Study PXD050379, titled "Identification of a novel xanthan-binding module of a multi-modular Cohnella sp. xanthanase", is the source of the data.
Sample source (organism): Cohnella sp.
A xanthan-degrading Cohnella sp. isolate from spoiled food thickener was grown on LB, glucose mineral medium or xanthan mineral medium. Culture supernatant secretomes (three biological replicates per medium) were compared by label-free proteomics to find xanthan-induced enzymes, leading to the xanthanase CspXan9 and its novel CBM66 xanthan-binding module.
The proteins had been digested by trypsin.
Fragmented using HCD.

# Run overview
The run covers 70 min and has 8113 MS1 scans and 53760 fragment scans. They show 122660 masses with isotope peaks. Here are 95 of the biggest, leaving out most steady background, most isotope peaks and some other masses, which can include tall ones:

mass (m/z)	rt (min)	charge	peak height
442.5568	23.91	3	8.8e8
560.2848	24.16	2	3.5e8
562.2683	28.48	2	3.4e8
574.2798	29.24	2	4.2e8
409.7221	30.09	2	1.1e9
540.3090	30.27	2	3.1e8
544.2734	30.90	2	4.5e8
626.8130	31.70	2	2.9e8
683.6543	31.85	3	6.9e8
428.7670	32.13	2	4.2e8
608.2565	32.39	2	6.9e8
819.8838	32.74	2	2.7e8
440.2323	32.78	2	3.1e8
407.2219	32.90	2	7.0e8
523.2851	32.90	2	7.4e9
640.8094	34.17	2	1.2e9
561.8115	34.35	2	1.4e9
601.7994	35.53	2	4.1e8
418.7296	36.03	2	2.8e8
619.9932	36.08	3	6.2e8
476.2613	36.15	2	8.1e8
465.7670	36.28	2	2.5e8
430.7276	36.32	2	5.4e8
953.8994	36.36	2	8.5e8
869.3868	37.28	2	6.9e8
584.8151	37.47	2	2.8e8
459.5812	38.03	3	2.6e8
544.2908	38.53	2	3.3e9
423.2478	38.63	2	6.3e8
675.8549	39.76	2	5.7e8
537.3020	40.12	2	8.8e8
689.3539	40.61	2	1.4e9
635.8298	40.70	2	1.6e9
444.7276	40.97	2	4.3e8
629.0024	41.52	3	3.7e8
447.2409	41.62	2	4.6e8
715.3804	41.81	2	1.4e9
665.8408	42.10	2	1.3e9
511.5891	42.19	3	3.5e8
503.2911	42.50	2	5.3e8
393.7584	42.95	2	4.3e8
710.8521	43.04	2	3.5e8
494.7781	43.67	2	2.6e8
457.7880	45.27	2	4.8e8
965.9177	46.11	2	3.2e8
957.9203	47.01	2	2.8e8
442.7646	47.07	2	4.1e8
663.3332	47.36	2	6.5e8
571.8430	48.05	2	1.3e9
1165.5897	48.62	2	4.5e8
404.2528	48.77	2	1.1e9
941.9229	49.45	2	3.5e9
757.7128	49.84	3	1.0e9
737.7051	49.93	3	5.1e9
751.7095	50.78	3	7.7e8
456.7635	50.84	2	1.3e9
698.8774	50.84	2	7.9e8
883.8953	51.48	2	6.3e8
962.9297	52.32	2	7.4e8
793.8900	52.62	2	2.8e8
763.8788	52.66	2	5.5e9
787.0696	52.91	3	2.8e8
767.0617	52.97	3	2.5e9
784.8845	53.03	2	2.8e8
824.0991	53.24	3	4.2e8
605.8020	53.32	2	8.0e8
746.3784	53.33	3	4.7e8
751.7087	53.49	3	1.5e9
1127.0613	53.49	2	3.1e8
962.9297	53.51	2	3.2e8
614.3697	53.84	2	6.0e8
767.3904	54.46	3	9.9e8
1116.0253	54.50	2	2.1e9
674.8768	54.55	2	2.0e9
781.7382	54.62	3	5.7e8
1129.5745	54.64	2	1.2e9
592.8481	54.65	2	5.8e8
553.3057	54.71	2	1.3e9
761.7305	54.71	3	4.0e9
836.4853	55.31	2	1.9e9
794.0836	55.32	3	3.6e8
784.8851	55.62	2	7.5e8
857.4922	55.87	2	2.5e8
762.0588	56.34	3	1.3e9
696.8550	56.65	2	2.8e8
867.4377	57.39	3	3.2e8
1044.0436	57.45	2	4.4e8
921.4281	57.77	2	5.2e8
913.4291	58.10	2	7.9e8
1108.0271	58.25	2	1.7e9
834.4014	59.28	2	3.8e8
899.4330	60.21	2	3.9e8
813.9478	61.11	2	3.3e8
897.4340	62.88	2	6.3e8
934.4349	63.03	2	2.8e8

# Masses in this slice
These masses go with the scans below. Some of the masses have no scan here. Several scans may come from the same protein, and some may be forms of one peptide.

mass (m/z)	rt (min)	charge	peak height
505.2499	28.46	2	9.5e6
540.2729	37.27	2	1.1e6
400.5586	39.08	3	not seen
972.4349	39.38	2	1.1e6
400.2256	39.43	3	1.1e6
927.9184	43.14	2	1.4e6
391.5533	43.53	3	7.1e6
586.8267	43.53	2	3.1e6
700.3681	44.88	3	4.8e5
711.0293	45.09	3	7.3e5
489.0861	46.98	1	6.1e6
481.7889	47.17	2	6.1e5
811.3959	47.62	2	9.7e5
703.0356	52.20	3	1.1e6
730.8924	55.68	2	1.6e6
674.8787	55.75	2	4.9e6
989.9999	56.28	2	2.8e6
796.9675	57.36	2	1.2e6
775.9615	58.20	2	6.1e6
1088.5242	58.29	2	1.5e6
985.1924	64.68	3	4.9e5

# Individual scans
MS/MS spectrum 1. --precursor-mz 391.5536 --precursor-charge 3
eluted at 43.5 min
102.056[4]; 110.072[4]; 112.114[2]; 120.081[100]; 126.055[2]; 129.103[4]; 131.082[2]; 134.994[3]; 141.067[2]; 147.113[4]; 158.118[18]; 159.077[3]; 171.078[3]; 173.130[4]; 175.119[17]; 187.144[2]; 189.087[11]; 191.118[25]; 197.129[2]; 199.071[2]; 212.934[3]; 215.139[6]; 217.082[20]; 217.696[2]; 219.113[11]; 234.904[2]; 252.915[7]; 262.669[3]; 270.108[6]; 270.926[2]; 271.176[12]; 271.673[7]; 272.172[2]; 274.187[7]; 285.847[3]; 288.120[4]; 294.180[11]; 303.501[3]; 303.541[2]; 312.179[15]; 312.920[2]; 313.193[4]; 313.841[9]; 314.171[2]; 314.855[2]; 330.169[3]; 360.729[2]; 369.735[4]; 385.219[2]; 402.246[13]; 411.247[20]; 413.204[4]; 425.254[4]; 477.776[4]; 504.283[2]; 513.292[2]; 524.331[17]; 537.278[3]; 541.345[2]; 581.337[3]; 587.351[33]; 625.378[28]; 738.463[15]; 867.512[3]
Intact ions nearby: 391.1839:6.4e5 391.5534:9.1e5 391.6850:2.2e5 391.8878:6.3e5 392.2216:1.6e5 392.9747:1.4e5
Interpretation: FASELTLVHR (confidence 99%)
From: Thioredoxin reductase (trxB, A0ABT6TRF1, Cohnella hashimotonis)
Identified fragments:
y1 175.119
y2 312.179
y3 411.247
y4 524.331
y4^2 262.669
y5 625.378
y5^2 313.193
y6 738.463
y6^2 369.735
y7 867.512
y8^2 477.776
y9^2 513.292
b2 219.113
y6-18^2 360.729
y7-18^2 425.254
y9-18^2 504.283
a2 191.118
int(AS-28) 131.082
int(AS-18) 141.067
int(AS) 159.077
int(LT-28) 187.144
int(SE-28) 189.087
int(LT-18) 197.129
int(SE-18) 199.071
int(LT) 215.139
int(SE) 217.082
int(ASE-18) 270.108
int(ASE) 288.120
int(SEL) 330.169
imm(E) 102.056
imm(H) 110.072
imm(F) 120.081

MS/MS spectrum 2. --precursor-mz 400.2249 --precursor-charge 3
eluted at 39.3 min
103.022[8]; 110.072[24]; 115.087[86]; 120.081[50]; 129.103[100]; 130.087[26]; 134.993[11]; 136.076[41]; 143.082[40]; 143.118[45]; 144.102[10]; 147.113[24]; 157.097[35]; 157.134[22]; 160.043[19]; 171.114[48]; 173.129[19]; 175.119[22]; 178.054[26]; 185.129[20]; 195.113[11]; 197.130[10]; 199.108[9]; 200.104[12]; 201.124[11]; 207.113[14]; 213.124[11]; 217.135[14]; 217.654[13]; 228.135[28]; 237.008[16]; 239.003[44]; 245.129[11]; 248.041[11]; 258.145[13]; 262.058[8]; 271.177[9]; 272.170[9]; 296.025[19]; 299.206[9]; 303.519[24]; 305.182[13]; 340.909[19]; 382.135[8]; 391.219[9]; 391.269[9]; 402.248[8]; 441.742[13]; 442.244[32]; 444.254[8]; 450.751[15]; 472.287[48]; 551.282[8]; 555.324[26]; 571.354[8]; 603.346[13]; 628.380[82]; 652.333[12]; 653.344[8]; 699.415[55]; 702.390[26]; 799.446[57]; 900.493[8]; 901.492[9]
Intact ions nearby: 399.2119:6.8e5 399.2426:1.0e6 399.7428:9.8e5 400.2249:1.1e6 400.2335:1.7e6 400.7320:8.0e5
Interpretation: AAGVTPFIHTGK (confidence 99%)
From: Extracellular solute-binding protein (KB449_07320, A0ABT6TFN7, Cohnella hashimotonis)
Identified fragments:
y1 147.113
y3 305.182
y4 442.244
y5 555.324
y6 702.390
y7 799.446
y8 900.493
y8^2 450.751
b2 143.082
b3 200.104
y1-18 129.103
y1-17 130.087
y7-18^2 391.219
y8-18^2 441.742
a2 115.087
int(AGV) 228.135
int(GVT) 258.145
int(PFIHTG) 653.344
imm(H) 110.072
imm(F) 120.081
y8 M+1 901.492

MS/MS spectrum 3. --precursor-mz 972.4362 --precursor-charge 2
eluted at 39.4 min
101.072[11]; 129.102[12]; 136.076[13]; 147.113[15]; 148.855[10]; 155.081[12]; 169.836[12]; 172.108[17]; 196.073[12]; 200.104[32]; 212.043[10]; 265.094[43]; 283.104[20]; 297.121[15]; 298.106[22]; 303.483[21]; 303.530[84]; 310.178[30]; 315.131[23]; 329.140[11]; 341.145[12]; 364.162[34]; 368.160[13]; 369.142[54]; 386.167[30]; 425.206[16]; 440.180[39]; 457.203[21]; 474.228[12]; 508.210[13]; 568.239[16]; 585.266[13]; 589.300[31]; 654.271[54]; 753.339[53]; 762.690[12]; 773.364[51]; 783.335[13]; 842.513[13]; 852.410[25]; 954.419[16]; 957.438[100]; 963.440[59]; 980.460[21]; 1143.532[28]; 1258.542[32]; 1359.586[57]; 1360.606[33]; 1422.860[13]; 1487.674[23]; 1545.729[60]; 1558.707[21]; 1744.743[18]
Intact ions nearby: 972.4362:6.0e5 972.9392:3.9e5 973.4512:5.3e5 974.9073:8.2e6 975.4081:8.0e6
Interpretation: QADAAQTDYQVVNDDYK (confidence 99%)
From: RsfA family transcriptional regulator (KB449_16475, A0ABT6TIN5, Cohnella hashimotonis)
Identified fragments:
y1 147.113
y2 310.178
y3 425.206
y5 654.271
y6 753.339
y7 852.410
y8 980.460
y9 1143.532
y10 1258.542
y11 1359.586
y12 1487.674
y13 1558.707
y15 1744.743
b2 200.104
b3 315.131
b4 386.167
b5 457.203
b6 585.266
y1-18 129.102
b3-18 297.121
b3-17 298.106
b4-18 368.160
b4-17 369.142
b5-17 440.180
b6-17 568.239
b8-18 783.335
a1 101.072
a2 172.108
parent-18^2 963.440
imm(Y) 136.076

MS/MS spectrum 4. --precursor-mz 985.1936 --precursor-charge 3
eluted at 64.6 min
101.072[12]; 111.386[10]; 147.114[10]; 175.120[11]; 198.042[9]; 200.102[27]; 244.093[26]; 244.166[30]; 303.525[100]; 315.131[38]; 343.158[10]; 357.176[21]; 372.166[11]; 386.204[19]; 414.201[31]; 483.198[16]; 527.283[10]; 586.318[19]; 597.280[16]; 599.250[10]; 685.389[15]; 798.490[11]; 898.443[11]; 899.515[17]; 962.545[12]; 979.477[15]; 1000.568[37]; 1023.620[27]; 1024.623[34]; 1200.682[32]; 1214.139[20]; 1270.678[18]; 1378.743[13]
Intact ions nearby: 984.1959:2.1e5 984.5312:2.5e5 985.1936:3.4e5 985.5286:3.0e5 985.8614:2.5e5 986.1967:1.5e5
Interpretation: AQDVLDQLM[Oxidation]KPE[Methyl]VQQSLTTLVDNLPK (confidence 20%); AQDVLDQLM[Oxidation]K[Methyl]PEVQQSLTTLVDNLPK (confidence 10%); AQDVLD[Methyl]QLM[Oxidation]KPEVQQSLTTLVDNLPK (confidence 5%)
The doubt is over which residue is modified.
From: DUF1641 domain-containing protein (KB449_34310, A0ABT6TTK9, Cohnella hashimotonis), if the peptide is right
Identified fragments under the best match:
y1 147.114
y2 244.166
y5 586.318
y6 685.389
y8 899.515
y9 1000.568
y11 1200.682
y17^2 962.545
y21^2 1214.139
y22^2 1270.678
b2 200.102
b3 315.131
b4 414.201
b5 527.283
a4 386.204
int(QD) 244.093
int(LDQ) 357.176
imm(Q) 101.072

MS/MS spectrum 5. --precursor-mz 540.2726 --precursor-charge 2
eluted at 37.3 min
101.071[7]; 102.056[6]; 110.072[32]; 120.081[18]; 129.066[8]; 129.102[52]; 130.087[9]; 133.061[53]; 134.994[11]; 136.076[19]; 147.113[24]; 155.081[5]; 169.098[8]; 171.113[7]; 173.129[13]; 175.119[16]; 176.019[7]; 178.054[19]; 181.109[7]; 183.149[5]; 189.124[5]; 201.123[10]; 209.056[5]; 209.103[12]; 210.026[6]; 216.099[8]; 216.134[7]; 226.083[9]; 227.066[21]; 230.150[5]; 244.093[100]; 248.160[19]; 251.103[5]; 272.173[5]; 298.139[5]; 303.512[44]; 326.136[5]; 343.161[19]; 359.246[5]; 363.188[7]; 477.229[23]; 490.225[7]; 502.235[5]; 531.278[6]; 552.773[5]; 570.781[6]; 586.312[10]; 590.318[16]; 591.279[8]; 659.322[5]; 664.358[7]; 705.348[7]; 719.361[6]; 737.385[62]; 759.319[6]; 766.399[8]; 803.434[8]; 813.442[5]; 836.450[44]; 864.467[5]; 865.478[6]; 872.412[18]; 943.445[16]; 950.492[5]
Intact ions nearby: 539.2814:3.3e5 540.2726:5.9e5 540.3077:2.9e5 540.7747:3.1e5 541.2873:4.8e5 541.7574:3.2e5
Interpretation: DQVFINDTK (confidence 99%)
From: DUF1641 domain-containing protein (KB449_34310, A0ABT6TTK9, Cohnella hashimotonis)
Identified fragments:
y1 147.113
y2 248.160
y3 363.188
y4 477.229
y5 590.318
y6 737.385
y7 836.450
b2 244.093
b3 343.161
b4 490.225
y1-18 129.102
y1-17 130.087
y2-18 230.150
b2-18 226.083
b2-17 227.066
b3-17 326.136
a2 216.099
imm(Q) 101.071
imm(F) 120.081

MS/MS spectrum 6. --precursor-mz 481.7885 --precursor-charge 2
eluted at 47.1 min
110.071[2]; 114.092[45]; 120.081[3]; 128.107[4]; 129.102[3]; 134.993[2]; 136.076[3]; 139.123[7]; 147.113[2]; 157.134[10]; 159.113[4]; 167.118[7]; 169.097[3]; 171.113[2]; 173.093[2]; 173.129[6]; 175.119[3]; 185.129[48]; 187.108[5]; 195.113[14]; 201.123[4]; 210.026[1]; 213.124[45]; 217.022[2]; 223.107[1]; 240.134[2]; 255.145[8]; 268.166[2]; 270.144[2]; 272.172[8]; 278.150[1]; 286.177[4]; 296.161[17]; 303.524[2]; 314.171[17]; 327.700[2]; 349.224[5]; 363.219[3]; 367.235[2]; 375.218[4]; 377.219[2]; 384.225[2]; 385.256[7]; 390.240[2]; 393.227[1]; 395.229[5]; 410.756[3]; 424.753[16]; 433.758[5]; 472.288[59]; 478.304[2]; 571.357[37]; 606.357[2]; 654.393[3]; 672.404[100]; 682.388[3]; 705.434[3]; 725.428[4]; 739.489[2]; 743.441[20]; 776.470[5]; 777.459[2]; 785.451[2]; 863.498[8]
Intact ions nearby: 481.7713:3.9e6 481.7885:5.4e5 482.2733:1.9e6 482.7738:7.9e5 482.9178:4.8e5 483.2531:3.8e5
Interpretation: VSAVQFALK (confidence 90%)
From: Carbon-nitrogen hydrolase family protein (KB449_11750, A0ABT6TFM4, Cohnella hashimotonis)
Identified fragments:
y1 147.113
y4 478.304
y5 606.357
y6 705.434
y7 776.470
y8 863.498
b2 187.108
y1-18 129.102
b2-18 169.097
b3-18 240.134
a2 159.113
imm(F) 120.081

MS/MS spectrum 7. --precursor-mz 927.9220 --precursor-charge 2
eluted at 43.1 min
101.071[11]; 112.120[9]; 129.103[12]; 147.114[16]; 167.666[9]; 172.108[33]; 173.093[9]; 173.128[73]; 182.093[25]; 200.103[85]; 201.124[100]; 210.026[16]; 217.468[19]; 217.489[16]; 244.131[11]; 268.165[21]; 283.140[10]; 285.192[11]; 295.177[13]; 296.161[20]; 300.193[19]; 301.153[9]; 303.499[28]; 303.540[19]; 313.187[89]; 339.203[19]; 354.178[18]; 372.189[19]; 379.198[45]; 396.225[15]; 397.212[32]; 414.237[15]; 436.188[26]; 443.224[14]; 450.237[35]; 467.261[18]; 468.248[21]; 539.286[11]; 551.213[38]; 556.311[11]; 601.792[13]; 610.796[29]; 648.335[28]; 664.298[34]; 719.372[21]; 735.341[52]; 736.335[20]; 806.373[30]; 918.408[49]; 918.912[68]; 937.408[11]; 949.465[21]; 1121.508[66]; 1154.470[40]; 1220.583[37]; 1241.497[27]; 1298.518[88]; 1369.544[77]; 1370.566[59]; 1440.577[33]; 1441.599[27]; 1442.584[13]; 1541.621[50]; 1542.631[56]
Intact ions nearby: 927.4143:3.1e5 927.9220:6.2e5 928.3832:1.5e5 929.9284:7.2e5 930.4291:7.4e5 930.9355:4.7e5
Interpretation: QAITAAGSGC[Carbamidomethyl]MAALDC[Carbamidomethyl]EK at M+1 (confidence 99%)
From: Thioredoxin reductase (trxB, A0ABT6TRF1, Cohnella hashimotonis)
Identified fragments:
y1 147.114
y3 436.188
y4 551.213
y5 664.298
y6 735.341
y7 806.373
y8 937.408
y10 1154.470
y11 1241.497
y12 1298.518
y13 1369.544
y14 1440.577
y15 1541.621
b2 200.103
b3 313.187
b4 414.237
b6 556.311
y1-18 129.103
b2-18 182.093
b3-18 295.177
b3-17 296.161
b4-18 396.225
b4-17 397.212
b5-18 467.261
b5-17 468.248
b6-17 539.286
a1 101.071
a2 172.108
a3 285.192
parent-18^2 918.408
parent-17^2 918.912
int(TA) 173.093
int(TAA) 244.131
int(TAAG) 301.153
y15 M+1 1542.631

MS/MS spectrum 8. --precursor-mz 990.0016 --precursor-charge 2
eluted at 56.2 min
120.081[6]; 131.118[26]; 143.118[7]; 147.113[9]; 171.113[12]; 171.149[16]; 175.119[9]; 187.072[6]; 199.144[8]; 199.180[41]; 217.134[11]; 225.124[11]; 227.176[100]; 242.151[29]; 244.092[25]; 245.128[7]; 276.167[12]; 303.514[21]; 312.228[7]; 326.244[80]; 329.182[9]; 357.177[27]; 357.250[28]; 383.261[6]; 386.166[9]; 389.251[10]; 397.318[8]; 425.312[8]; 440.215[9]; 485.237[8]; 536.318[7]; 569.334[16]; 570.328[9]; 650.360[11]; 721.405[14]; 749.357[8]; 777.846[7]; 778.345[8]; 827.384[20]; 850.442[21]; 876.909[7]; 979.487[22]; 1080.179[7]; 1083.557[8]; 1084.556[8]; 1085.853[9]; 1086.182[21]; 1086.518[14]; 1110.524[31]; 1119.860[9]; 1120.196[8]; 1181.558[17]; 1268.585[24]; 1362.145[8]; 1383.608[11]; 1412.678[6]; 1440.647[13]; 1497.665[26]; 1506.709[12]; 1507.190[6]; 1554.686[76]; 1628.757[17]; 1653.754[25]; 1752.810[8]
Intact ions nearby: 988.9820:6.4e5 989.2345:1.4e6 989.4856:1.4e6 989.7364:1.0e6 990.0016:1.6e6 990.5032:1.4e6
Interpretation: IIVVGGGDSAMEEANFLTR (confidence 99%)
From: Thioredoxin reductase (trxB, A0ABT6TRF1, Cohnella hashimotonis)
Identified fragments:
y1 175.119
y2 276.167
y3 389.251
y4 536.318
y5 650.360
y6 721.405
y7 850.442
y8 979.487
y9 1110.524
y10 1181.558
y11 1268.585
y12 1383.608
y13 1440.647
y14 1497.665
y15 1554.686
y15^2 777.846
y16 1653.754
y16^2 827.384
y17 1752.810
y17^2 876.909
b2 227.176
b3 326.244
b4 425.312
a2 199.180
a4 397.318
int(VV-28) 171.149
int(VV) 199.144
int(IVV) 312.228
imm(F) 120.081
y15^2 M+1 778.345

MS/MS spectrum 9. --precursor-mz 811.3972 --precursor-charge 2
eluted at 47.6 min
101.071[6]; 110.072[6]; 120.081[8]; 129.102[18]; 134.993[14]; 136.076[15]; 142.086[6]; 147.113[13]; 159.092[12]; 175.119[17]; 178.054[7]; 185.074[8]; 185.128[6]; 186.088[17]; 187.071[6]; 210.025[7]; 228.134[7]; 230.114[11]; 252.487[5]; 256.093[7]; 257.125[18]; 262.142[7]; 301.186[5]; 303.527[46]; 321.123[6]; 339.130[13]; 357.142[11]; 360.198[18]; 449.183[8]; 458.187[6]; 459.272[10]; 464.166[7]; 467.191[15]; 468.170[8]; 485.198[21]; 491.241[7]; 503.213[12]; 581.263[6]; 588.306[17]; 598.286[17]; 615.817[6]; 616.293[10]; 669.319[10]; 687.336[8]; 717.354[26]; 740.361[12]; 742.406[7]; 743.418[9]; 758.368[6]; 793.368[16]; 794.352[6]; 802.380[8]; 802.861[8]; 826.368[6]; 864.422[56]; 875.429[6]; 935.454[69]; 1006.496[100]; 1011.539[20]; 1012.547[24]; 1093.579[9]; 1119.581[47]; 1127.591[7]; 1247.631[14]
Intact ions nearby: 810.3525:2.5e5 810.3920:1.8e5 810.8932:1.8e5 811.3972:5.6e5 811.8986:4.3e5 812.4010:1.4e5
Interpretation: EGSTQLAAFEEVGQR (confidence 99%)
From: RsfA family transcriptional regulator (KB449_16475, A0ABT6TIN5, Cohnella hashimotonis)
Identified fragments:
y1 175.119
y3 360.198
y4 459.272
y5 588.306
y6 717.354
y7 864.422
y8 935.454
y9 1006.496
y10 1119.581
y11 1247.631
b2 187.071
b5 503.213
b6 616.293
b7 687.336
b8 758.368
y11-17^2 615.817
b3-18 256.093
b4-18 357.142
b5-18 485.198
b6-18 598.286
b7-18 669.319
b8-18 740.361
parent-18^2 802.380
int(LA) 185.128
int(GQ) 186.088
int(TQ) 230.114
imm(Q) 101.071
imm(F) 120.081

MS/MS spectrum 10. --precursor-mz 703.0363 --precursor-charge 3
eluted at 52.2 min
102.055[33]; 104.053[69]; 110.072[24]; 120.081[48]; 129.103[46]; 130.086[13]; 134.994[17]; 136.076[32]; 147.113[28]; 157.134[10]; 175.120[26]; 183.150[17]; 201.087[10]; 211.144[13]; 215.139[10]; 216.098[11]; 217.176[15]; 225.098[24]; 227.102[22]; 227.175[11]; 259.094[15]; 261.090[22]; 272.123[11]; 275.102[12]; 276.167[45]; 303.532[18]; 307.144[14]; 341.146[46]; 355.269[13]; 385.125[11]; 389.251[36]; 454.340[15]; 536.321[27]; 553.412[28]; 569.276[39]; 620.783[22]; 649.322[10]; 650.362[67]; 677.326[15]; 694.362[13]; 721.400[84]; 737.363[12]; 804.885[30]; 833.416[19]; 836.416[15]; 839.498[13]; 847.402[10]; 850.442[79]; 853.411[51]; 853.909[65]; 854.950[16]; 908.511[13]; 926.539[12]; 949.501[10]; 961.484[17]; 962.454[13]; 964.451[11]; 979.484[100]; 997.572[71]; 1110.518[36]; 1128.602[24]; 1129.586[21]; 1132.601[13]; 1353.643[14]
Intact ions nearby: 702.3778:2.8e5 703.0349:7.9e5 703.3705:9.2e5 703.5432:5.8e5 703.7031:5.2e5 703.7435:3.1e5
Relative to scan 8, the neutral mass is about 128.10 Da heavier. Recurring here: scan 8's y2, y3, y4, y5, y6, y7, y8 and y9. Shifted by that mass: scan 8's b2 to 355.269 (b3 here), b3 to 454.340 (b4 here), b4 to 553.412 (b5 here).
Interpretation: KIIVVGGGDSAMEEANFLTR (confidence 99%)
From: Thioredoxin reductase (trxB, A0ABT6TRF1, Cohnella hashimotonis)
Identified fragments:
y1 175.120
y2 276.167
y3 389.251
y4 536.321
y5 650.362
y6 721.400
y7 850.442
y8 979.484
y9 1110.518
b3 355.269
b4 454.340
b5 553.412
b9 839.498
b10 926.539
b11 997.572
b12 1128.602
y7-17 833.416
y8-18 961.484
y8-17 962.454
b10-18 908.511
int(EA) 201.087
int(LT) 215.139
int(II) 227.175
int(EE) 259.094
int(ME) 261.090
imm(E) 102.055
imm(M) 104.053
imm(F) 120.081

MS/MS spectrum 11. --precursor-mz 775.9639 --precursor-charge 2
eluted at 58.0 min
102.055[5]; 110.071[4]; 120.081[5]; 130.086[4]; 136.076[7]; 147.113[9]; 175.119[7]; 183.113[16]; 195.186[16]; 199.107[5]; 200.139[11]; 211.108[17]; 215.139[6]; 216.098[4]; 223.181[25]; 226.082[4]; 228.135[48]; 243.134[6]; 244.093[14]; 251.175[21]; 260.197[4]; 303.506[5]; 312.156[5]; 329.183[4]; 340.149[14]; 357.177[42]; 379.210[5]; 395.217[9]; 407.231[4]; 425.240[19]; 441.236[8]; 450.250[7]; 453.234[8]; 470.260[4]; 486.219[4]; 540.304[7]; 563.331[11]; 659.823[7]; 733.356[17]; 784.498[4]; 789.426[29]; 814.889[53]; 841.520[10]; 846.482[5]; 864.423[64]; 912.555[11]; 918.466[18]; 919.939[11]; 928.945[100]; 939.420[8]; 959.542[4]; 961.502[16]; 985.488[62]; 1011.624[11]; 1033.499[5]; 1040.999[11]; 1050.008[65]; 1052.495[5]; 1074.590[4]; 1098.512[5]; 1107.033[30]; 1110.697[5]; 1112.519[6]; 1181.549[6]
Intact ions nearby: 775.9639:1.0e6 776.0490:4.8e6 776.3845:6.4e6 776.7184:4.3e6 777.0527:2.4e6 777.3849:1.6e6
Interpretation: TPLEVVAGPLGVTGLK (confidence 90%)
From: Thioredoxin reductase (trxB, A0ABT6TRF1, Cohnella hashimotonis)
Identified fragments:
y1 147.113
y2 260.197
y8 784.498
y9 841.520
y10 912.555
y11 1011.624
y12 1110.697
b2 199.107
b4 441.236
b5 540.304
y1-17 130.086
b9-18 846.482
imm(E) 102.055
Looks chimeric with: LNELEVYFREDEPELAGFR (3+), giving y1 175.119, b2 228.135, b3 357.177, y3 379.210, y4 450.250, b4 470.260, y5 563.331, y7 789.426, y8 918.466, y9 1033.499

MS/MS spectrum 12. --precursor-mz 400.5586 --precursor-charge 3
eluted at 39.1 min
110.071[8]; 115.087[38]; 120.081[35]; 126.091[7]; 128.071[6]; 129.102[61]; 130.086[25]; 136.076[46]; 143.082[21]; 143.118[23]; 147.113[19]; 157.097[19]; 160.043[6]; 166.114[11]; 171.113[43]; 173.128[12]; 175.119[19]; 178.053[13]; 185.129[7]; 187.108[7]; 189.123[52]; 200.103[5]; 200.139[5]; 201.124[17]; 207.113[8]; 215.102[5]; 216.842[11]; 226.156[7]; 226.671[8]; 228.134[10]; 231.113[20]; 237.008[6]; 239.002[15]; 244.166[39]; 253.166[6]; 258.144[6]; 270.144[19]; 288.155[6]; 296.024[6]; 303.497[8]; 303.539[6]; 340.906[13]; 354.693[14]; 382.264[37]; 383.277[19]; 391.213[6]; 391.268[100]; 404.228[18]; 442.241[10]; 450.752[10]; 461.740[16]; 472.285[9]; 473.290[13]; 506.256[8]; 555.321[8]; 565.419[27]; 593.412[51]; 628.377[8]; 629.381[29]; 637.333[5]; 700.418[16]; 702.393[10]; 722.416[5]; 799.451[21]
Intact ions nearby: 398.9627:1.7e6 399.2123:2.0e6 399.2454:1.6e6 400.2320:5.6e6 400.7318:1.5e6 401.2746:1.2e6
Interpretation: AAGVTPFIHTGK at M+1 (confidence 99%)
From: Extracellular solute-binding protein (KB449_07320, A0ABT6TFN7, Cohnella hashimotonis)
Identified fragments:
y1 147.113
y4 442.241
y5 555.321
y6 702.393
y7 799.451
y8^2 450.752
b2 143.082
b3 200.103
y1-18 129.102
y1-17 130.086
y2-17 187.108
y3-17 288.155
a2 115.087
imm(H) 110.071
imm(F) 120.081

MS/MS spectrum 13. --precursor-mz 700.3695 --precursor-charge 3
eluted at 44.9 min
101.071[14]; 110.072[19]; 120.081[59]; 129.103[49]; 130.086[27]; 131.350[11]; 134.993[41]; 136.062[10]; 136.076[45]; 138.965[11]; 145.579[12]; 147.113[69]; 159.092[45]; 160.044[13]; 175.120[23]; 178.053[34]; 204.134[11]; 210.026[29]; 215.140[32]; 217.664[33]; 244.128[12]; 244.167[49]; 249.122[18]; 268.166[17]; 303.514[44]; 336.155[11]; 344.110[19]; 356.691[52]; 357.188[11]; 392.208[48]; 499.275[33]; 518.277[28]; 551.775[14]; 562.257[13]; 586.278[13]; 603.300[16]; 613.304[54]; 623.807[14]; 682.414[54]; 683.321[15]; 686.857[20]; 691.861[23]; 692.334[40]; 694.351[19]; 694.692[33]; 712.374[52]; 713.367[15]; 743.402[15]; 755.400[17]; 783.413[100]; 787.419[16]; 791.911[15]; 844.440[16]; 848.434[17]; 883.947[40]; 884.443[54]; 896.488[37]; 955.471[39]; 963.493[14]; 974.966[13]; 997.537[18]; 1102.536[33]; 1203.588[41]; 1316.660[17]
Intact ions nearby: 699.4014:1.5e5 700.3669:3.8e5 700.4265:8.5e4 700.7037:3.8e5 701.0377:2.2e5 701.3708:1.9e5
Interpretation: RPTGSNVAITFSNHVNAWK (confidence 90%)
From: Endo-1,4-beta-xylanase (KB449_22860, A0ABT6TLS2, Cohnella hashimotonis)
Identified fragments:
y1 147.113
y4 518.277
y8 955.471
y9 1102.536
y9^2 551.775
y10 1203.588
y11 1316.660
y12^2 694.351
y15^2 844.440
b6 613.304
b7 712.374
b7^2 356.691
b8 783.413
b8^2 392.208
b9 896.488
b10 997.537
b10^2 499.275
b16^2 848.434
b17^2 883.947
y1-18 129.103
y1-17 130.086
y14-18^2 791.911
y18-17^2 963.493
parent-17^3 694.692
int(IT) 215.140
int(TF) 249.122
int(TFS) 336.155
imm(H) 110.072
imm(F) 120.081
imm(W) 159.092
b17^2 M+1 884.443

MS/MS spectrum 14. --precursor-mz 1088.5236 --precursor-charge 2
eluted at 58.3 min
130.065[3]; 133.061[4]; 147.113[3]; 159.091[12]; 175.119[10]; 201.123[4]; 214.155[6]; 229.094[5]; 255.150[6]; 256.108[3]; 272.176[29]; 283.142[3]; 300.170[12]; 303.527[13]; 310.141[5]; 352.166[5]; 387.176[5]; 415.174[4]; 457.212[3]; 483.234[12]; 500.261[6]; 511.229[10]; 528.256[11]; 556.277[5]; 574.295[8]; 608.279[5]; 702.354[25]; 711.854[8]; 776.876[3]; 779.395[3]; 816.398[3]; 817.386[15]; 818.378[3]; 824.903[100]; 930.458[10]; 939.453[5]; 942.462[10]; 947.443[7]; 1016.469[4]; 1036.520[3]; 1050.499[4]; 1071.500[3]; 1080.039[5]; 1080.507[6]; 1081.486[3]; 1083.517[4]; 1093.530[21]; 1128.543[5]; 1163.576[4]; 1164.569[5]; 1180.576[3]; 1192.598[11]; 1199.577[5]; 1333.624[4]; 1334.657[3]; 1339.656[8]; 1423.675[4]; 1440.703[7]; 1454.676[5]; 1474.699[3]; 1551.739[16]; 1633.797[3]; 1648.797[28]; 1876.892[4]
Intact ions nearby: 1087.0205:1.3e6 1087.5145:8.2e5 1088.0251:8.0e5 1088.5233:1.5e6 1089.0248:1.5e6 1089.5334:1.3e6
Interpretation: WIGGNPPDFVYIDGAGLNDR (confidence 99%)
From: Extracellular solute-binding protein (KB449_07320, A0ABT6TFN7, Cohnella hashimotonis)
Identified fragments:
y1 175.119
y5 574.295
y7 702.354
y8 817.386
y9 930.458
y10 1093.530
y11 1192.598
y12 1339.656
y13 1454.676
y14 1551.739
y15 1648.797
y15^2 824.903
y18 1876.892
b2 300.170
b5 528.256
b10 1083.517
b13 1474.699
y5-18 556.277
y15-17^2 816.398
b5-17 511.229
b6-17 608.279
a2 272.176
a5 500.261
int(GGN) 229.094
int(PPD) 310.141
imm(W) 159.091

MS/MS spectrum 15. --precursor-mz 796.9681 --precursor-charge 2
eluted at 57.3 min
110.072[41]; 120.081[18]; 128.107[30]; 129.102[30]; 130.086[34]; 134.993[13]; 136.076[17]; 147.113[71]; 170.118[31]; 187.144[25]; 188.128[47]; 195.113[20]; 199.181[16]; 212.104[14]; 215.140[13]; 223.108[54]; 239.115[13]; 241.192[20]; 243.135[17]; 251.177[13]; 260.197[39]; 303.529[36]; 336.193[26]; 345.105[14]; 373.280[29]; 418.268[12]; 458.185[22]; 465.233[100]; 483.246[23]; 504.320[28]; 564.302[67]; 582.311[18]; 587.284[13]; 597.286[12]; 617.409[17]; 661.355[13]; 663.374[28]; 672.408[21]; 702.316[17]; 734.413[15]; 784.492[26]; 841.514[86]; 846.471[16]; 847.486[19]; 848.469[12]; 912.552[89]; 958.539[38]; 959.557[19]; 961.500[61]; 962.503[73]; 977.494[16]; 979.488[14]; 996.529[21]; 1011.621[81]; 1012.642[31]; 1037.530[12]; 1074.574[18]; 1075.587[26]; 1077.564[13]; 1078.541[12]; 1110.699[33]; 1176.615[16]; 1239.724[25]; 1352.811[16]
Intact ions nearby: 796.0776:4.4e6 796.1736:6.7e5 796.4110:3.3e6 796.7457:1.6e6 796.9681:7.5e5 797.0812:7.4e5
Relative to scan 11, this peptide measures about 42.01 Da heavier. Recurring here: that scan's y1, y2, y8, y9, y10, y11 and y12. Shifted by that mass: that scan's b4 to 483.246, b5 to 582.311.
Interpretation: [Acetyl]-TPLEVVAGPLGVTGLK (confidence 55%)
From: Thioredoxin reductase (trxB, A0ABT6TRF1, Cohnella hashimotonis), if the peptide is right
Identified fragments:
y1 147.113
y2 260.197
y4 418.268
y8 784.492
y9 841.514
y10 912.552
y11 1011.621
y12 1110.699
y13 1239.724
y14 1352.811
b4 483.246
b5 582.311
y1-18 129.102
y1-17 130.086
b2-18 223.108
b3-18 336.193
b4-18 465.233
b5-18 564.302
b6-18 663.374
b7-18 734.413
int(LE-28) 215.140
int(LE) 243.135

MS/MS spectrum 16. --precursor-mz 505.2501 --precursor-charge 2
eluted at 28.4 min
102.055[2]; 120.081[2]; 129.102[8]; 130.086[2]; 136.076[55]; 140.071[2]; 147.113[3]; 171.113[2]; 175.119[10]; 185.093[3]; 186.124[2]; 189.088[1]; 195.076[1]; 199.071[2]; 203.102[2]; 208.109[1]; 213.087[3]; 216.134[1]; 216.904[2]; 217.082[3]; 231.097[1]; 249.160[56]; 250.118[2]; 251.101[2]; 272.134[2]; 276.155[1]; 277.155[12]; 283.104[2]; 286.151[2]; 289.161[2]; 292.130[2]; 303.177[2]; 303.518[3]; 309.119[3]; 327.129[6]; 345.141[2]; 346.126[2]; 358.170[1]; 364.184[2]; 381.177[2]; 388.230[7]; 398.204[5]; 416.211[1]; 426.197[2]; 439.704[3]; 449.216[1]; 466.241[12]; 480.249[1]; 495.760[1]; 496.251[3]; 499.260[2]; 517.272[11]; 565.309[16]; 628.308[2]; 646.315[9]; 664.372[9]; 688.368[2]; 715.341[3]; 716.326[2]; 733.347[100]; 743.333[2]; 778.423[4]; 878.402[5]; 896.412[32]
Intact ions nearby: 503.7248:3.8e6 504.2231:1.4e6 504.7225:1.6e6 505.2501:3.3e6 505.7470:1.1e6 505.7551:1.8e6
Interpretation: not identified

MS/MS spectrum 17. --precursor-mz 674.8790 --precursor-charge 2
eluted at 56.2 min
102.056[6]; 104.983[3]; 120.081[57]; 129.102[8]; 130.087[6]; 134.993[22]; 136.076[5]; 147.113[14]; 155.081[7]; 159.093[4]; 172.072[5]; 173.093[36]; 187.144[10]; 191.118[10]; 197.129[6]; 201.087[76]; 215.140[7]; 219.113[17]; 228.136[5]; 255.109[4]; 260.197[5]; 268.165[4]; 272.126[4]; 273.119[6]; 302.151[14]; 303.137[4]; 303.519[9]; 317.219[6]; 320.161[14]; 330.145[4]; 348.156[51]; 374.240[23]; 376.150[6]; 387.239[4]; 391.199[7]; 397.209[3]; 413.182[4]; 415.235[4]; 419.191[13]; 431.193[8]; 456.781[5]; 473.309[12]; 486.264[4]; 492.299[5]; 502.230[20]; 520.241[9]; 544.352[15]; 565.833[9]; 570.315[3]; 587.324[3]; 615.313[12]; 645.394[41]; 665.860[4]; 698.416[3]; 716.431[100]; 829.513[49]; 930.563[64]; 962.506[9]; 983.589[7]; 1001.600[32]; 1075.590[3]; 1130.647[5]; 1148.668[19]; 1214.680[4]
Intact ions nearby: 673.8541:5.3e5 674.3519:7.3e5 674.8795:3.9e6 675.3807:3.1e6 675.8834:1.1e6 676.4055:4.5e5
Interpretation: unassigned

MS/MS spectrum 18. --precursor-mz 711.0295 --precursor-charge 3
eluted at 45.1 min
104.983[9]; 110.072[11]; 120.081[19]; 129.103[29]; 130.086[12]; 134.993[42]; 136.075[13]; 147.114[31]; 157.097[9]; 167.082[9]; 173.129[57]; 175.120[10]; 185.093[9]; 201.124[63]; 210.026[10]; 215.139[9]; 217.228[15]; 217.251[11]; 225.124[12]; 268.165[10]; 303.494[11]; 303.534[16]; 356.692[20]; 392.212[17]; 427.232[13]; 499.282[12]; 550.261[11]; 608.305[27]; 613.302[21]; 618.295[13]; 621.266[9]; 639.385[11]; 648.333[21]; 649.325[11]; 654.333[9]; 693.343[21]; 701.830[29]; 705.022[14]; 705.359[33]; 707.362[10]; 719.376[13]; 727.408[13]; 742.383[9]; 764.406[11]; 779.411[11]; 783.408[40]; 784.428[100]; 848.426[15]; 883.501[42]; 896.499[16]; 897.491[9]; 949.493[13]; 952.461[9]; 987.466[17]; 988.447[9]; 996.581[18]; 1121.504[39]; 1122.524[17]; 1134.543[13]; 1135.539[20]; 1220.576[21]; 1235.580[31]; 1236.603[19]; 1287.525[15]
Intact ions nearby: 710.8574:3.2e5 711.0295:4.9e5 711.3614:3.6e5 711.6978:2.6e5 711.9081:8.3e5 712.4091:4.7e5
Relative to scan 13, this peptide measures about 31.98 Da heavier. The peaks in common include that scan's b6, b7^2, b8, b8^2, b9, b10^2, b16^2 and y1. Shifted by that mass: that scan's y4 to 550.261, y8 to 987.466, y10 to 1235.580.
Interpretation: RPTGSNVAITFSNHVNAW[Dioxidation]K (confidence 85%)
From: Endo-1,4-beta-xylanase (KB449_22860, A0ABT6TLS2, Cohnella hashimotonis)
Identified fragments:
y1 147.114
y4 550.261
y5 649.325
y8 987.466
y9 1134.543
y10 1235.580
y10^2 618.295
b6 613.302
b7^2 356.692
b8 783.408
b8^2 392.212
b9 896.499
b10^2 499.282
b16^2 848.426
y1-18 129.103
y1-17 130.086
y12-17^2 701.830
parent-18^3 705.022
parent-17^3 705.359
imm(H) 110.072
imm(F) 120.081

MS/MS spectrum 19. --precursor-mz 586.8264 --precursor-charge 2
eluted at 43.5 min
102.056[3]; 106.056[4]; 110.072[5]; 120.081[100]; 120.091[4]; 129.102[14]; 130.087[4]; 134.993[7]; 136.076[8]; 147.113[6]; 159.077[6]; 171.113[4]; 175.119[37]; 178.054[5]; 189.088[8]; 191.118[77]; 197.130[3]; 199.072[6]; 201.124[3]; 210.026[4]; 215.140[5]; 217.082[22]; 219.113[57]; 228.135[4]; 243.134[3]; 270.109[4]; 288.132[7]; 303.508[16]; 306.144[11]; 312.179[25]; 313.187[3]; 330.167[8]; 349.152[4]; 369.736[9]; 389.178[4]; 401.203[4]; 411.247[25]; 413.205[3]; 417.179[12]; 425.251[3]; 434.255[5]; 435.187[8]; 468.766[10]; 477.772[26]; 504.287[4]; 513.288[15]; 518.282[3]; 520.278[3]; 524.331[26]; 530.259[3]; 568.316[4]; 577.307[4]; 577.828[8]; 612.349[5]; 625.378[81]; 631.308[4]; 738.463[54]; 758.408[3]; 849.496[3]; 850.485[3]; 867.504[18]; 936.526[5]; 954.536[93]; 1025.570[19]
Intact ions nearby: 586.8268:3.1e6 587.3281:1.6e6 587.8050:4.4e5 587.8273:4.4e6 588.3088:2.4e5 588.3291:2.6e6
Same neutral mass as scan 1, in a different charge state and at about the same time. Shared peaks include scan 1's y3, y4, y5, y6, y6^2, y7, y8^2 and y9^2.
Interpretation: FASELTLVHR (confidence 99%)
From: Thioredoxin reductase (trxB, A0ABT6TRF1, Cohnella hashimotonis)
Identified fragments:
y1 175.119
y2 312.179
y3 411.247
y4 524.331
y5 625.378
y6 738.463
y6^2 369.736
y7 867.504
y7^2 434.255
y8 954.536
y8^2 477.772
y9 1025.570
y9^2 513.288
b2 219.113
b3 306.144
b4 435.187
y7-18 849.496
y7-17 850.485
y7-18^2 425.251
y8-18 936.526
y8-18^2 468.766
y9-18^2 504.287
b3-18 288.132
b4-18 417.179
b5-18 530.259
b6-18 631.308
a2 191.118
int(AS) 159.077
int(SE-28) 189.088
int(LT-18) 197.130
int(SE-18) 199.072
int(LT) 215.140
int(SE) 217.082
int(EL) 243.134
int(SEL) 330.167
int(ASEL) 401.203
imm(E) 102.056
imm(H) 110.072
imm(F) 120.081

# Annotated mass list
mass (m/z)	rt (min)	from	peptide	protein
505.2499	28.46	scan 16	unassigned	-
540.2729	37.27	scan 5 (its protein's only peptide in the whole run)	DQVFINDTK	DUF1641 domain-containing protein (A0ABT6TTK9) (rests on one peptide)
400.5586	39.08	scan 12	AAGVTPFIHTGK at M+1	Extracellular solute-binding protein (A0ABT6TFN7)
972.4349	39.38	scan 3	QADAAQTDYQVVNDDYK	RsfA family transcriptional regulator (A0ABT6TIN5)
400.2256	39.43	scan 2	AAGVTPFIHTGK	Extracellular solute-binding protein (A0ABT6TFN7)
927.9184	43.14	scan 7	QAITAAGSGC[Carbamidomethyl]MAALDC[Carbamidomethyl]EK at M+1	trxB
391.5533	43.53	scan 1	FASELTLVHR	trxB
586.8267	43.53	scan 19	FASELTLVHR	trxB
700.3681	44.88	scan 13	RPTGSNVAITFSNHVNAWK	Endo-1,4-beta-xylanase (A0ABT6TLS2)
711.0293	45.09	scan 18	RPTGSNVAITFSNHVNAW[Dioxidation]K	Endo-1,4-beta-xylanase (A0ABT6TLS2)
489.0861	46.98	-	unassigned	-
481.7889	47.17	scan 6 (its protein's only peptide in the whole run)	VSAVQFALK	Carbon-nitrogen hydrolase family protein (A0ABT6TFM4) (rests on one peptide)
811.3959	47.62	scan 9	EGSTQLAAFEEVGQR	RsfA family transcriptional regulator (A0ABT6TIN5)
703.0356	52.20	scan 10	KIIVVGGGDSAMEEANFLTR	trxB
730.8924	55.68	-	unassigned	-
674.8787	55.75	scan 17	unassigned	-
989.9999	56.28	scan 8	IIVVGGGDSAMEEANFLTR	trxB
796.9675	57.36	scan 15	[Acetyl]-TPLEVVAGPLGVTGLK (uncertain)	trxB, if the peptide is right
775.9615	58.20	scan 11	TPLEVVAGPLGVTGLK	trxB
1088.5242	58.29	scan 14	WIGGNPPDFVYIDGAGLNDR	Extracellular solute-binding protein (A0ABT6TFN7)
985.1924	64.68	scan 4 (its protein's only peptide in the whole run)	AQDVLDQLM[Oxidation]KPE[Methyl]VQQSLTTLVDNLPK (only a guess)	DUF1641 domain-containing protein (A0ABT6TTK9), if the peptide is right (rests on one peptide)

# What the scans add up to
- Scans 1, 7, 8, 10, 11 and 19: 5 peptides of Thioredoxin reductase (trxB, A0ABT6TRF1, Cohnella hashimotonis). These scans cover residues 144-173, 200-215 and 284-301 of its 316 residues. Scan 15 may belong here too.
- Scans 2, 12 and 14: 2 peptides of Extracellular solute-binding protein (KB449_07320, A0ABT6TFN7, Cohnella hashimotonis). These scans cover residues 118-137 and 220-231 of its 464 residues.
- Scans 3 and 9: 2 peptides of RsfA family transcriptional regulator (KB449_16475, A0ABT6TIN5, Cohnella hashimotonis). These scans cover residues 27-41 and 162-178 of its 216 residues.